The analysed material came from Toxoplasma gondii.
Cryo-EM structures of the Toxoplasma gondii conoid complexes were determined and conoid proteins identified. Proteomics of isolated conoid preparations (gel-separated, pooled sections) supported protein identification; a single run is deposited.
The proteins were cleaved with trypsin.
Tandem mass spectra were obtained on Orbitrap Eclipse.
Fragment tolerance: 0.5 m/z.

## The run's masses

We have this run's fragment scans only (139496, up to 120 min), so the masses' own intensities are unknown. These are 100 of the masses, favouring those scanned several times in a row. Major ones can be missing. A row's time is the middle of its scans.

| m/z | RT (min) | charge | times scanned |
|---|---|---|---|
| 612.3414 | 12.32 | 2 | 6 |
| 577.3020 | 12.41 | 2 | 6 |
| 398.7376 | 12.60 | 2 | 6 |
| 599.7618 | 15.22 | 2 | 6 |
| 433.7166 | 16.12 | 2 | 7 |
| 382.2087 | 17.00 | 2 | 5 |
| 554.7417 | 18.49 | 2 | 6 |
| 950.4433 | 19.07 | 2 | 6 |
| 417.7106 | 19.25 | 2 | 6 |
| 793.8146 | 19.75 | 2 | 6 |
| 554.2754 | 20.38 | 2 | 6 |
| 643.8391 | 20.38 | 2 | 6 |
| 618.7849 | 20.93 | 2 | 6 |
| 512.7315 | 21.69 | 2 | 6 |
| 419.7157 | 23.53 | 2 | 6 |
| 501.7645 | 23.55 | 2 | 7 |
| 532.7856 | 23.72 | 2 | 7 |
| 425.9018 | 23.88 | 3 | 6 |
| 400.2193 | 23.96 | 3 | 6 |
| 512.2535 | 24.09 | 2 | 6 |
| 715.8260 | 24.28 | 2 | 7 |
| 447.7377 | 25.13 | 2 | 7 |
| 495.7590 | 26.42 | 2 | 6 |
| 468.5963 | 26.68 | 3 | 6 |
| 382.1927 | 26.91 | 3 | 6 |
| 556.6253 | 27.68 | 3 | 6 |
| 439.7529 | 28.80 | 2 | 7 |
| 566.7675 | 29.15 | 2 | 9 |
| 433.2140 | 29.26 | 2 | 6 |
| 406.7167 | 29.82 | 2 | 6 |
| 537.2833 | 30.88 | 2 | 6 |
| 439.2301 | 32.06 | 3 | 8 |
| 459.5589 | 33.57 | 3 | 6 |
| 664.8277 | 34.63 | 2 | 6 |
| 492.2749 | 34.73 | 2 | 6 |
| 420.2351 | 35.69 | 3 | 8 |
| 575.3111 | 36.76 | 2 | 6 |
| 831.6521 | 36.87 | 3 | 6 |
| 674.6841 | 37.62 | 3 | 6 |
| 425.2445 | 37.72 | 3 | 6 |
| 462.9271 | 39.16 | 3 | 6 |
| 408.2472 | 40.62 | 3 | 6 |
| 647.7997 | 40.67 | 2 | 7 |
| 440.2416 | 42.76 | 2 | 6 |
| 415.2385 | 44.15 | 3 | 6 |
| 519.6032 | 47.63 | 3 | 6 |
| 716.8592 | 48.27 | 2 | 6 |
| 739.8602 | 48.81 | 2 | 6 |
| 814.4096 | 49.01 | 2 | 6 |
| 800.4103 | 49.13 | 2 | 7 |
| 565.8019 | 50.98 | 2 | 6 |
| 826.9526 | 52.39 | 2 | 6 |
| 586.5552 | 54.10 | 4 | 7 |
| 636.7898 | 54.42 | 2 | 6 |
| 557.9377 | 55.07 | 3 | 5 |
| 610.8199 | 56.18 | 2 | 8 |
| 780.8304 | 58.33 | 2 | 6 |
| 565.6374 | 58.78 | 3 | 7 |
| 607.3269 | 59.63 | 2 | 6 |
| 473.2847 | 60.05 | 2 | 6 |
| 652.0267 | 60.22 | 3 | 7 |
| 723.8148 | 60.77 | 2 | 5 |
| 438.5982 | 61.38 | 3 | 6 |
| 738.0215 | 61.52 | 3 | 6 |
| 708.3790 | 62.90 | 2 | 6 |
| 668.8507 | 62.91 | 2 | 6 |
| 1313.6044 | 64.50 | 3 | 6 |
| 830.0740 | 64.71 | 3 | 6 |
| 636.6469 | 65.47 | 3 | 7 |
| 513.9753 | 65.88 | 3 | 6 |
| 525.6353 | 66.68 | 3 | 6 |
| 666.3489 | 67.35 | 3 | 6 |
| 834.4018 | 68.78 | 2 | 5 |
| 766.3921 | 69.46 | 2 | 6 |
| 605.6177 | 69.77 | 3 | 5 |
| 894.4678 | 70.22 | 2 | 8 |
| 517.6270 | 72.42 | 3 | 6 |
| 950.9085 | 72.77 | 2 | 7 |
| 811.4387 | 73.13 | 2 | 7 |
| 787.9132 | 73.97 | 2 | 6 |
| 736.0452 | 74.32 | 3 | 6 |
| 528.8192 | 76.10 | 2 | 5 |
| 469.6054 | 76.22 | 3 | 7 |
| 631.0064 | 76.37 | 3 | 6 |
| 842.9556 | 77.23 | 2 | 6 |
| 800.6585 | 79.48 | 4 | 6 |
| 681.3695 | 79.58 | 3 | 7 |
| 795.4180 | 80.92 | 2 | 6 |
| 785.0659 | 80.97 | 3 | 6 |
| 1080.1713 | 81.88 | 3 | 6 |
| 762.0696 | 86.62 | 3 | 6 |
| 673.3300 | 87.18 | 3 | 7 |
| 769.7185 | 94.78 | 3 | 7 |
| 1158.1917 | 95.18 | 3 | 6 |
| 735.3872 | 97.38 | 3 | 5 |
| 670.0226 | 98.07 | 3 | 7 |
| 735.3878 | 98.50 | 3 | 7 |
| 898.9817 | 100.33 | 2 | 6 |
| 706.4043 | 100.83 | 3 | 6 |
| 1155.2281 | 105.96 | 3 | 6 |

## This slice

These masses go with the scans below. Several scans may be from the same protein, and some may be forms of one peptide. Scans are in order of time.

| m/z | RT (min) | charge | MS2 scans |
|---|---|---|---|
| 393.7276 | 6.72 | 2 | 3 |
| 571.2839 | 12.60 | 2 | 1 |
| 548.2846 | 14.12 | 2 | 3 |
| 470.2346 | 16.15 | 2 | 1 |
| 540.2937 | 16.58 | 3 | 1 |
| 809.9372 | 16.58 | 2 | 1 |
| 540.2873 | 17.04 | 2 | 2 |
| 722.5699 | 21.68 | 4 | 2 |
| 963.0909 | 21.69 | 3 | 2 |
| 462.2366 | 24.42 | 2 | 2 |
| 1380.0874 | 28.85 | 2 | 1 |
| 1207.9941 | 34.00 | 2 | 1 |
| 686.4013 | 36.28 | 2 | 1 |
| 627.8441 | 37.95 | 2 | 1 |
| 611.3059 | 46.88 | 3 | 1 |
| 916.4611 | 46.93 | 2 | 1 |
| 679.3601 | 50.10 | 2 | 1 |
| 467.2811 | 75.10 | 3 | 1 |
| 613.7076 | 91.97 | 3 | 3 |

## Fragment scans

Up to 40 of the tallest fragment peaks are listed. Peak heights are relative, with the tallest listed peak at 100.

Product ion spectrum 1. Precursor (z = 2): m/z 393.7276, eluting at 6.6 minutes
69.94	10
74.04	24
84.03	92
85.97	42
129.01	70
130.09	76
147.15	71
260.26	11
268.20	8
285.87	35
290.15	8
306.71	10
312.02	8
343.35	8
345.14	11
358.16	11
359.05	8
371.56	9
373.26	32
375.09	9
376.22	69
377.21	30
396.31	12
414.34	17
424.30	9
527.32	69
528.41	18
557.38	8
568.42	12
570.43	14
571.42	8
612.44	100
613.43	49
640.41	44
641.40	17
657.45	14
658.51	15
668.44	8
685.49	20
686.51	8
Identified fragments:
a1: 74.04
Imm-L/I: 85.97
y1: 147.15
y2: 260.26
y5^2: 285.87
y6^2: 343.35
a3: 345.14
b3: 373.26
y4-H2O: 396.31
y4: 414.34
b5: 527.32
b5 13C: 528.41
y5: 570.43
b6: 640.41
b6 13C: 641.40
y6-NH3: 668.44
y6: 685.49
y6 13C: 686.51
Match: TDRPGLK
Confidence: near certain, 98%

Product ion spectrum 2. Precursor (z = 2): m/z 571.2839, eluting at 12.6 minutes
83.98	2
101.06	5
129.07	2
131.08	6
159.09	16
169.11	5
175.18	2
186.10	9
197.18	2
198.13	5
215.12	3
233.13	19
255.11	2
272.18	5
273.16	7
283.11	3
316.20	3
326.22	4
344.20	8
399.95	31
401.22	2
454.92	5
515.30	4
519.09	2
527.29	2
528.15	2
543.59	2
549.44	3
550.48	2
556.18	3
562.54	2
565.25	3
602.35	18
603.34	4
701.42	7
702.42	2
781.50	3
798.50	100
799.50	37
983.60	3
Identified fragments:
a2: 131.08
b2: 159.09
y1: 175.18
b3-H2O: 198.13
y2: 272.18
a4: 316.20
b4-H2O: 326.22
b4: 344.20
y7^2: 399.95
y4: 515.30
precursor-H2O^2: 562.54
y5: 602.35
y5 13C: 603.34
y6: 701.42
y6 13C: 702.42
y7-NH3: 781.50
y7: 798.50
y7 13C: 799.50
y9: 983.60
Match: ASGQPVSDQPR
Confidence: near certain, 99%

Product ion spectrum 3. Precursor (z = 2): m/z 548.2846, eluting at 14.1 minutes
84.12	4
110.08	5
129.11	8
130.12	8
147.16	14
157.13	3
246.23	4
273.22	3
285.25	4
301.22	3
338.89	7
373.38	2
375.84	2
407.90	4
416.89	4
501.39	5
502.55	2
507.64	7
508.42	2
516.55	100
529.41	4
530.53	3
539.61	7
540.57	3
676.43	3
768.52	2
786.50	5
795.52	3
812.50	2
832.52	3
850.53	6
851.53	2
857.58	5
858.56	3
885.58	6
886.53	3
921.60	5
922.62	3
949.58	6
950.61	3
Identified fragments:
a1 or y1-H2O: 129.11
y1: 147.16
y2: 246.23
b2: 285.25
a4: 501.39
b4: 529.41
b5: 676.43
b7-H2O: 832.52
b7: 850.53
b7 13C: 851.53
b8: 949.58
b8 13C: 950.61
Match: RQPFM(ox)SSVK
Confidence: near certain, 99%

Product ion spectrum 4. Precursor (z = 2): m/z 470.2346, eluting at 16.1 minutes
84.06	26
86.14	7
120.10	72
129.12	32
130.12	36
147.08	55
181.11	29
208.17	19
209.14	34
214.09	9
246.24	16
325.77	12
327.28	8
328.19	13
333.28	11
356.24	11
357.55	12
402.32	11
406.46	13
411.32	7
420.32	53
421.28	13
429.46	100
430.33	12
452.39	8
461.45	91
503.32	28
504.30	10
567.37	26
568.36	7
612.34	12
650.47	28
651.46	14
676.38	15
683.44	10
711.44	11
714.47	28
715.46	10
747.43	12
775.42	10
Identified fragments:
Imm-F: 120.10
y1-H2O: 129.12
y1-NH3: 130.12
y1: 147.08
b2-H2O: 208.17
b2-NH3: 209.14
y2: 246.24
y3: 333.28
b3-NH3: 356.24
y4-H2O: 402.32
y7^2: 406.46
y4: 420.32
y4 13C: 421.28
precursor-H2O^2: 461.45
b4-NH3: 503.32
b4-NH3 13C: 504.30
y5: 567.37
y5 13C: 568.36
b6-H2O: 676.38
y6: 714.47
y6 13C: 715.46
b7-H2O: 775.42
Match: QPFM(ox)SSVK
Confidence: near certain, 99%

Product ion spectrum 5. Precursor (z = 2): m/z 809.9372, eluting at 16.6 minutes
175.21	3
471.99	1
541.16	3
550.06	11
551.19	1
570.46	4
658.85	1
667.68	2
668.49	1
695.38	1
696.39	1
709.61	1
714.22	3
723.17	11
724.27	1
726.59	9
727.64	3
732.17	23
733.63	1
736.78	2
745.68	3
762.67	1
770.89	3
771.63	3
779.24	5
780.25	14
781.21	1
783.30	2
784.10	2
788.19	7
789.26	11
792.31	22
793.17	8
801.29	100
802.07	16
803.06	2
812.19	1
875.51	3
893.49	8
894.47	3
Identified fragments:
y1: 175.21
y9^2: 550.06
y5: 570.46
b12^2: 723.17
y6: 726.59
y6 13C: 727.64
y12^2: 745.68
precursor-H2O^2: 801.29
b7-H2O: 875.51
b7: 893.49
b7 13C: 894.47
Match: ELYDRTDRPGLKR
Confidence: near certain, 99%

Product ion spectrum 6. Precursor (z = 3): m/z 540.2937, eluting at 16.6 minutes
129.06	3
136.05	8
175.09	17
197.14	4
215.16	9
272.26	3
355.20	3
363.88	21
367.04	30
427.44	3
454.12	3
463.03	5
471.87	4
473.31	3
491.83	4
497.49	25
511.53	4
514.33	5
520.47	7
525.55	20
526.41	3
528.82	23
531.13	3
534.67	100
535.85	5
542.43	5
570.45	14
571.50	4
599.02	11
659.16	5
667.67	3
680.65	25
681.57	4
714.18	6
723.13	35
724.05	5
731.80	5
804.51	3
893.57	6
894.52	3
The same neutral mass as scan 5, at another charge and at about the same time. Recurring here: scan 5's b7, b12^2, y1 and y5.
Identified fragments:
Imm-Y: 136.05
y1: 175.09
a2: 215.16
y6^2: 363.88
y9^3: 367.04
y8^2: 471.87
y4: 473.31
y12^3: 497.49
b8^2: 525.55
precursor-H2O^3: 534.67
y5: 570.45
y5 13C: 571.50
b12^2: 723.13
b7: 893.57
b7 13C: 894.52
Match: ELYDRTDRPGLKR
Confidence: near certain, 98%

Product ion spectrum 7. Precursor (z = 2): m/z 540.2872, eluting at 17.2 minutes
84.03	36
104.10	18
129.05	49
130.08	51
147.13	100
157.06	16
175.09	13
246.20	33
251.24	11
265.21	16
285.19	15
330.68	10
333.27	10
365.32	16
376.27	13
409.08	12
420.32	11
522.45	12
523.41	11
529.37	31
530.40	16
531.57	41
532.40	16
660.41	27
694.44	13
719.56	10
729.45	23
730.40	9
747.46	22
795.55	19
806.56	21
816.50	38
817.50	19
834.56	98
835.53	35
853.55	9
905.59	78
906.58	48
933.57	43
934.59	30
Relative to scan 3, the neutral mass is about 15.99 Da lighter. Recurring here: that scan's b2, b4, y1 and y2. Moved by the same mass: that scan's b5 to 660.41, b7 to 834.56, b8 to 933.57.
Identified fragments:
Imm-M: 104.10
a1 or y1-H2O: 129.05
y1: 147.13
y2: 246.20
b4^2: 265.21
b2: 285.19
y3: 333.27
b3-NH3: 365.32
y4: 420.32
b4: 529.37
precursor-H2O^2: 531.57
b5: 660.41
b6-H2O: 729.45
b6: 747.46
y7: 795.55
b7-H2O: 816.50
b7-H2O 13C: 817.50
b7: 834.56
b7 13C: 835.53
b8: 933.57
b8 13C: 934.59
Match: RQPFMSSVK
Confidence: near certain, 99%

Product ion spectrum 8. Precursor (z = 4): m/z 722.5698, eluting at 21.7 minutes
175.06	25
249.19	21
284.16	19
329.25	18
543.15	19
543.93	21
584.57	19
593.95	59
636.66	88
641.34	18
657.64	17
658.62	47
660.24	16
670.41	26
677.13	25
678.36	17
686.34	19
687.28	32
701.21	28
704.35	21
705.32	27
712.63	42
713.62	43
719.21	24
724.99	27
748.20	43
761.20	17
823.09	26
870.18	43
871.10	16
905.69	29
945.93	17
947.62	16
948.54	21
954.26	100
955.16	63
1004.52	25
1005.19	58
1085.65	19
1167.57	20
Identified fragments:
a2: 175.06
y18^3: 636.66
y12^2: 677.13
y13^2: 712.63
y14^2: 748.20
y16^2: 870.18
y17^2: 905.69
y18^2: 954.26
y19^2: 1004.52
Match: DSSSSESTVTPADEAASESEEGDKTSRK
Confidence: very likely, 90%

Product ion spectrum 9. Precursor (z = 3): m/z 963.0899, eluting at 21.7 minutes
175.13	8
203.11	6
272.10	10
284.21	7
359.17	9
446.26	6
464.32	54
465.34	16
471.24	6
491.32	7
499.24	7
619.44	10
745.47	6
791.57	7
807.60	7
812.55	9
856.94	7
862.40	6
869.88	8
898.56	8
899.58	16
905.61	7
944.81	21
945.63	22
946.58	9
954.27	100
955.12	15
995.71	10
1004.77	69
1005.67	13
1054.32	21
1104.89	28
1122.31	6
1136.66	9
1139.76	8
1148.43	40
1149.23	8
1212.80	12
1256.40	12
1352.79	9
The same neutral mass as scan 8, at another charge and at about the same time. Recurring here: that scan's y16^2, y17^2, y18^2 and y19^2.
Identified fragments:
a2: 175.13
b2: 203.11
b3-H2O: 272.10
b4-H2O: 359.17
b5-H2O: 446.26
b5: 464.32
b5 13C: 465.34
y4: 491.32
y14^3: 499.24
y5: 619.44
y7: 791.57
y15^2: 812.55
b9-H2O: 862.40
y16^2: 869.88
y17^2: 905.61
y18^2: 954.27
y19-H2O^2: 995.71
y19^2: 1004.77
y20^2: 1054.32
y21^2: 1104.89
y10: 1136.66
y22^2: 1148.43
y23^2: 1212.80
y24^2: 1256.40
y12: 1352.79
Match: DSSSSESTVTPADEAASESEEGDKTSRK
Confidence: near certain, 99%

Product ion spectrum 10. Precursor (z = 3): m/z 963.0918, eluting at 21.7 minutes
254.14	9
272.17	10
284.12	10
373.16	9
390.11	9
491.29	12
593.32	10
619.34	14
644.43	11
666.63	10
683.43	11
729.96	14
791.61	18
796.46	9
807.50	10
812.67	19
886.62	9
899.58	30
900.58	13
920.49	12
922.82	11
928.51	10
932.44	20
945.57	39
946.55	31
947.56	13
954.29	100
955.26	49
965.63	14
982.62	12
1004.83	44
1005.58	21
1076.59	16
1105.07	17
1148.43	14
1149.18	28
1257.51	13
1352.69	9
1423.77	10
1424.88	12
The same precursor as scan 9 and at about the same time. Recurring here: scan 9's y4, y5, y12, y15^2, y18^2, y19^2 and y22^2.
Identified fragments:
b3-H2O: 272.17
y3-NH3: 373.16
y3: 390.11
y4: 491.29
b6: 593.32
y5: 619.34
y15^2: 812.67
y8: 920.49
y18^2: 954.29
y19^2: 1004.83
y22^2: 1148.43
y12: 1352.69
y13: 1423.77
Match: DSSSSESTVTPADEAASESEEGDKTSRK
Confidence: very likely, 90%

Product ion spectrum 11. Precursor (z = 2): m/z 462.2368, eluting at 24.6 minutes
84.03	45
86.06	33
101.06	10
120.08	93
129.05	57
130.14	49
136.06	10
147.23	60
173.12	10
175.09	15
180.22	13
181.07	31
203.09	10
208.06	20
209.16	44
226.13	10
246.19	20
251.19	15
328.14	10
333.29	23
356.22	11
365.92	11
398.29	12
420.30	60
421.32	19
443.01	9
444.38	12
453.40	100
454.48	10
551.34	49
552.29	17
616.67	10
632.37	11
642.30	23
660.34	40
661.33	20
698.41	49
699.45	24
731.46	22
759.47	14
Relative to scan 4, this peptide measures about 16.00 Da lighter. Recurring here: scan 4's y1, y2, y3 and y4. Shifted by that mass, divided by the ion's charge: scan 4's y5 to 551.34, y6 to 698.41, y7^2 to 398.29.
Identified fragments:
a1: 101.06
Imm-F: 120.08
y1: 147.23
b2-H2O: 208.06
b2-NH3: 209.16
b2: 226.13
y2: 246.19
y3: 333.29
b3-NH3: 356.22
y7^2: 398.29
y4: 420.30
y4 13C: 421.32
precursor-H2O^2: 453.40
y5: 551.34
y5 13C: 552.29
b6-H2O: 660.34
y6: 698.41
y6 13C: 699.45
b7-H2O: 759.47
Match: QPFMSSVK
Confidence: near certain, 99%

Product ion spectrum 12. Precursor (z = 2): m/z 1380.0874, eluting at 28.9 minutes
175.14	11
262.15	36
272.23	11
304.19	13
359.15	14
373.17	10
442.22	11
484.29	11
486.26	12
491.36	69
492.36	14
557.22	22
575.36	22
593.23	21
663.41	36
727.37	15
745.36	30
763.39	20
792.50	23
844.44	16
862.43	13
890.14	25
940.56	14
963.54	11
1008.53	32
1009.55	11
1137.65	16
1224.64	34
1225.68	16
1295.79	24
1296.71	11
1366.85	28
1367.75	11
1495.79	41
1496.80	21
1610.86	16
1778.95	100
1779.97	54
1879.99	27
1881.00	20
Against scan 9, the neutral mass is about 128.09 Da lighter. Shifted by that mass, divided by the ion's charge: scan 9's y5 to 491.36 (y4 here), y7 to 663.41 (y6 here), y10 to 1008.53 (y9 here), y12 to 1224.64 (y11 here), y18^2 to 890.14 (y17^2 here).
Identified fragments:
y1 or a2: 175.14
y2 or a3: 262.15
b3-H2O: 272.23
b4-H2O: 359.15
y4: 491.36
y4 13C: 492.36
b6-H2O: 575.36
b6: 593.23
y6: 663.41
b8-H2O: 763.39
y7: 792.50
b9-H2O: 862.43
y17^2: 890.14
y18^2: 940.56
b10-H2O: 963.54
y9: 1008.53
y9 13C: 1009.55
y10: 1137.65
y11: 1224.64
y11 13C: 1225.68
y12: 1295.79
y12 13C: 1296.71
y13: 1366.85
y13 13C: 1367.75
y14: 1495.79
y14 13C: 1496.80
y15: 1610.86
y17: 1778.95
y17 13C: 1779.97
y18: 1879.99
y18 13C: 1881.00
Match: DSSSSESTVTPADEAASESEEGDKTSR
Confidence: near certain, 99%

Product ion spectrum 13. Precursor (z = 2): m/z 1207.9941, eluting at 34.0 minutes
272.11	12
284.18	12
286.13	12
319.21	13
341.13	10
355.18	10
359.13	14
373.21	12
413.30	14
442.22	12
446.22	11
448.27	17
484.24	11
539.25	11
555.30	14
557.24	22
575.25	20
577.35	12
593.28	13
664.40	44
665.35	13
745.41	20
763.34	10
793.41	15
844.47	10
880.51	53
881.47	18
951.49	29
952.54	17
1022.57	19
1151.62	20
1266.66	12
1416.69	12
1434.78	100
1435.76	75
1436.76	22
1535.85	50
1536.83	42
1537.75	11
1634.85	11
Compared with scan 12, the neutral mass is about 344.19 Da lighter. Recurring here: scan 12's b6. Shifted by that mass: that scan's y6 to 319.21 (y3 here), y7 to 448.27 (y4 here), y9 to 664.40 (y6 here), y10 to 793.41 (y7 here), y12 to 951.49 (y9 here).
Identified fragments:
b3-H2O: 272.11
y3: 319.21
b4-H2O: 359.13
b5-H2O: 446.22
y4: 448.27
b6-H2O: 575.25
y5: 577.35
b6: 593.28
y6: 664.40
y6 13C: 665.35
b8-H2O: 763.34
y7: 793.41
y8 or b9: 880.51
y9: 951.49
y9 13C: 952.54
y10: 1022.57
y11: 1151.62
y12: 1266.66
y14-H2O: 1416.69
y14: 1434.78
y14 13C: 1435.76
y15: 1535.85
y15 13C: 1536.83
y16: 1634.85
Match: DSSSSESTVTPADEAASESEEGDK
Confidence: near certain, 99%

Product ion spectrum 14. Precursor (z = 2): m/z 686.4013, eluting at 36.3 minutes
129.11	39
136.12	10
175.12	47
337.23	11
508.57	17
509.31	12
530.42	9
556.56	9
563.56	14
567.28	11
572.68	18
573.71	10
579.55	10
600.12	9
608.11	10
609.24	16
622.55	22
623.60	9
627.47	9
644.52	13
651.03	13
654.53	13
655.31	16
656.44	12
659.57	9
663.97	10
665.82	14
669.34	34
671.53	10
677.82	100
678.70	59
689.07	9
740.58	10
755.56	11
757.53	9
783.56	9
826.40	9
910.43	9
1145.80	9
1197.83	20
Identified fragments:
y1: 175.12
y8^2: 508.57
y10^2: 622.55
y5-NH3: 627.47
y5: 644.52
precursor-H2O^2: 677.82
y6-NH3: 740.58
y6: 757.53
b8-H2O: 910.43
b10: 1197.83
Match: KVEEELSLLRR
Confidence: near certain, 99%

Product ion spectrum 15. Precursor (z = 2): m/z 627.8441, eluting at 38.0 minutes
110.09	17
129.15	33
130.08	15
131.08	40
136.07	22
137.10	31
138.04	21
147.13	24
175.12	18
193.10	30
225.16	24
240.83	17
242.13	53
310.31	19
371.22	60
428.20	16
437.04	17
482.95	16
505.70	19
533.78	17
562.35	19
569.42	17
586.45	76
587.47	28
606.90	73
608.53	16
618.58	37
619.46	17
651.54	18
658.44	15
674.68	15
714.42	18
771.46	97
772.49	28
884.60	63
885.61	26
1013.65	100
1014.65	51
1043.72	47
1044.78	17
Identified fragments:
y1: 175.12
b2-NH3: 225.16
b2: 242.13
b3: 371.22
y10-H2O^2: 562.35
y5-NH3: 569.42
y5: 586.45
y5 13C: 587.47
precursor-H2O^2: 618.58
b6-H2O: 651.54
y6: 714.42
y7: 771.46
y7 13C: 772.49
y8: 884.60
y8 13C: 885.61
y9: 1013.65
y9 13C: 1014.65
Match: LQELGQPNLSR
Confidence: near certain, 99%

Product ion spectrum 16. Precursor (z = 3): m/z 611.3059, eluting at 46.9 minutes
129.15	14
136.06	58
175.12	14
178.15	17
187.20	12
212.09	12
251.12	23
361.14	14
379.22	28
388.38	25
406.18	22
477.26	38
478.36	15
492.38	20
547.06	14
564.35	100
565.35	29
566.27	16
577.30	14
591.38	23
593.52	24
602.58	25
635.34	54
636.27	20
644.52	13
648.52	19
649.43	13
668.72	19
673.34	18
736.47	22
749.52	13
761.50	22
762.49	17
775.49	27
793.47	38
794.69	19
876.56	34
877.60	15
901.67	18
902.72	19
Identified fragments:
Imm-Y: 136.06
y1: 175.12
b3: 379.22
y3: 406.18
y4: 477.26
y4 13C: 478.36
b4: 492.38
y5: 564.35
y5 13C: 565.35
b5: 591.38
y6: 635.34
y6 13C: 636.27
b6: 648.52
y7: 736.47
b15^2: 749.52
b7: 761.50
y8: 793.47
b8: 876.56
b8 13C: 877.60
Match: LQHIVGIDYGTASAAC(cam)R
Confidence: very likely, 90%

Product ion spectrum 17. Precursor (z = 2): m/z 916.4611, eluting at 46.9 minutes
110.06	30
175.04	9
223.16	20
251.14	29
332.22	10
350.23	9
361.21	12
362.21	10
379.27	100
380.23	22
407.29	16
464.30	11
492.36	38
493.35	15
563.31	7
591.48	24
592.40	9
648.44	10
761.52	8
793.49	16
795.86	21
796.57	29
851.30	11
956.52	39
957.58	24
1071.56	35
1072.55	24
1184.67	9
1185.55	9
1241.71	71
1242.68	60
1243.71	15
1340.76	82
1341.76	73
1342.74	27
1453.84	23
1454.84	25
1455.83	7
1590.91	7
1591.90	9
Same neutral mass as scan 16, in a different charge state and at about the same time. The peaks in common include that scan's b3, b4, b5, b6, b7, y1 and y8.
Identified fragments:
Imm-H: 110.06
y1: 175.04
b3-H2O: 361.21
b3: 379.27
b3 13C: 380.23
a4: 464.30
b4: 492.36
b4 13C: 493.35
a5: 563.31
b5: 591.48
b5 13C: 592.40
b6: 648.44
b7: 761.52
y8: 793.49
y15^2: 795.86
y9: 956.52
y9 13C: 957.58
y10: 1071.56
y10 13C: 1072.55
y11: 1184.67
y12: 1241.71
y12 13C: 1242.68
y13: 1340.76
y13 13C: 1341.76
y14: 1453.84
y14 13C: 1454.84
y15: 1590.91
Match: LQHIVGIDYGTASAAC(cam)R
Confidence: near certain, 99%

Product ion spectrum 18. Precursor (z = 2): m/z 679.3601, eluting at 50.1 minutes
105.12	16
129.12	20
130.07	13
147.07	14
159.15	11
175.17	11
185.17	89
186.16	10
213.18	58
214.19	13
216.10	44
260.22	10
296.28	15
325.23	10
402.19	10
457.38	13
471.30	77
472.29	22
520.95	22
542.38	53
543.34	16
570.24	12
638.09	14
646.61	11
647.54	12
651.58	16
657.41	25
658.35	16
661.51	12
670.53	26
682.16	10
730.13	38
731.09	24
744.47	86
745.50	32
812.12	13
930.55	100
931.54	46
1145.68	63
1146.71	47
Identified fragments:
y1-H2O: 129.12
y1: 147.07
Imm-W: 159.15
a2: 185.17
b2: 213.18
y2: 260.22
y4: 471.30
y4 13C: 472.29
y9-H2O^2: 520.95
y5: 542.38
y5 13C: 543.34
y6: 657.41
precursor-H2O^2: 670.53
y7: 744.47
y7 13C: 745.50
y8: 930.55
y8 13C: 931.54
y10: 1145.68
y10 13C: 1146.71
Match: LVSQWSDAPNIK
Confidence: near certain, 99%

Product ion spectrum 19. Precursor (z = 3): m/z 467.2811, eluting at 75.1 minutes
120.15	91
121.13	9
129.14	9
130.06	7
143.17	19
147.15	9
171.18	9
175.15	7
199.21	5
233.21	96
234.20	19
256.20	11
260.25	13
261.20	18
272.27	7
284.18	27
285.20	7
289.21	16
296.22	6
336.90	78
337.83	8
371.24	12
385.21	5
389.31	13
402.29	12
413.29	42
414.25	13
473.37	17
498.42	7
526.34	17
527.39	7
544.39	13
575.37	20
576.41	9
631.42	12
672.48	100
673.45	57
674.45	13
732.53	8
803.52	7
Identified fragments:
a2: 143.17
b2: 171.18
y1: 175.15
b4^2: 199.21
a3: 256.20
y3-NH3: 272.27
b3: 284.18
y3: 289.21
y4: 402.29
y5: 473.37
y6-H2O: 526.34
y6: 544.39
y7: 631.42
y8: 732.53
y9: 803.52
Match: AVILSLATSAAIGGR
Confidence: near certain, 99%

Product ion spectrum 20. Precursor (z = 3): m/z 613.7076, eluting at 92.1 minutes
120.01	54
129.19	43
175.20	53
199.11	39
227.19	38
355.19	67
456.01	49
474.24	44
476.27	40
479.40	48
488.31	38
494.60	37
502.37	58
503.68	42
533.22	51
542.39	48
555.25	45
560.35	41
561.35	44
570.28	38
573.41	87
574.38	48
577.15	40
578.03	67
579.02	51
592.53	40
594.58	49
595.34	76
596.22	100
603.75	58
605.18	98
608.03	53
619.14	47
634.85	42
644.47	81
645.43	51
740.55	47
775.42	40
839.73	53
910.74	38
Identified fragments:
y1-H2O: 129.19
b10^2: 456.01
y6: 502.37
y7: 573.41
precursor-H2O^3: 608.03
y8: 644.47
b8 or b17^2: 740.55
b10: 910.74
Match: KGILTGLGVAATLAAAAAAAK
Confidence: very likely, 90%

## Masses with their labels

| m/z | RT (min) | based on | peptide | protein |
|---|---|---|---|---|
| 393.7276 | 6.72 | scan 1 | TDRPGLK | GRA3 |
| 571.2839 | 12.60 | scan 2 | ASGQPVSDQPR | PH domain-containing protein (A0A7J6KHN2) |
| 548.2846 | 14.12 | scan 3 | RQPFM(ox)SSVK | GRA3 |
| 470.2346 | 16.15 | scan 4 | QPFM(ox)SSVK | GRA3 |
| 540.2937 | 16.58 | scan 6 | ELYDRTDRPGLKR | GRA3 |
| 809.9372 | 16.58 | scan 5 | ELYDRTDRPGLKR | GRA3 |
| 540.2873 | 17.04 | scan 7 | RQPFMSSVK | GRA3 |
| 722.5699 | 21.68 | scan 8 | DSSSSESTVTPADEAASESEEGDKTSRK | GRA4 |
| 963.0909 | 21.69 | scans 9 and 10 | DSSSSESTVTPADEAASESEEGDKTSRK | GRA4 |
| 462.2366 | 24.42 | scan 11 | QPFMSSVK | GRA3 |
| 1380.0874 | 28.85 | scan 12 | DSSSSESTVTPADEAASESEEGDKTSR | GRA4 |
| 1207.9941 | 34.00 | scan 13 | DSSSSESTVTPADEAASESEEGDK | GRA4 |
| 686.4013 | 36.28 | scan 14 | KVEEELSLLRR | GRA3 |
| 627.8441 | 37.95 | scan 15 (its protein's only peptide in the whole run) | LQELGQPNLSR | Starch binding domain-containing protein (A0A125YKT9) (rests on one peptide) |
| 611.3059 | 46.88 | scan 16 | LQHIVGIDYGTASAAC(cam)R | PH domain-containing protein (A0A7J6KHN2) |
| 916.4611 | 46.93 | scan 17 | LQHIVGIDYGTASAAC(cam)R | PH domain-containing protein (A0A7J6KHN2) |
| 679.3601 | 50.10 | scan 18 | LVSQWSDAPNIK | PH domain-containing protein (A0A7J6KHN2) |
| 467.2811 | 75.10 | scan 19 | AVILSLATSAAIGGR | GRA3 |
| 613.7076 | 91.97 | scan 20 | KGILTGLGVAATLAAAAAAAK | GRA4 |

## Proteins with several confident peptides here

- Scans 1, 3, 4, 5, 6, 7, 11, 14 and 19: 6 peptides of Dense granule protein 3 (GRA3, B6KEU8). These scans cover residues 114-152 and 192-200 of its 222 residues.
- Scans 2, 16, 17 and 18: 3 peptides of PH domain-containing protein (TGRH88_022520, A0A7J6KHN2). These scans cover residues 1152-1168, 1216-1227 and 1263-1273 of its 1285 residues.
- Scans 8, 9, 10, 12, 13 and 20: 4 peptides of Dense granule protein 4 (GRA4, Q27002). These scans cover residues 242-269 and 274-294 of its 345 residues.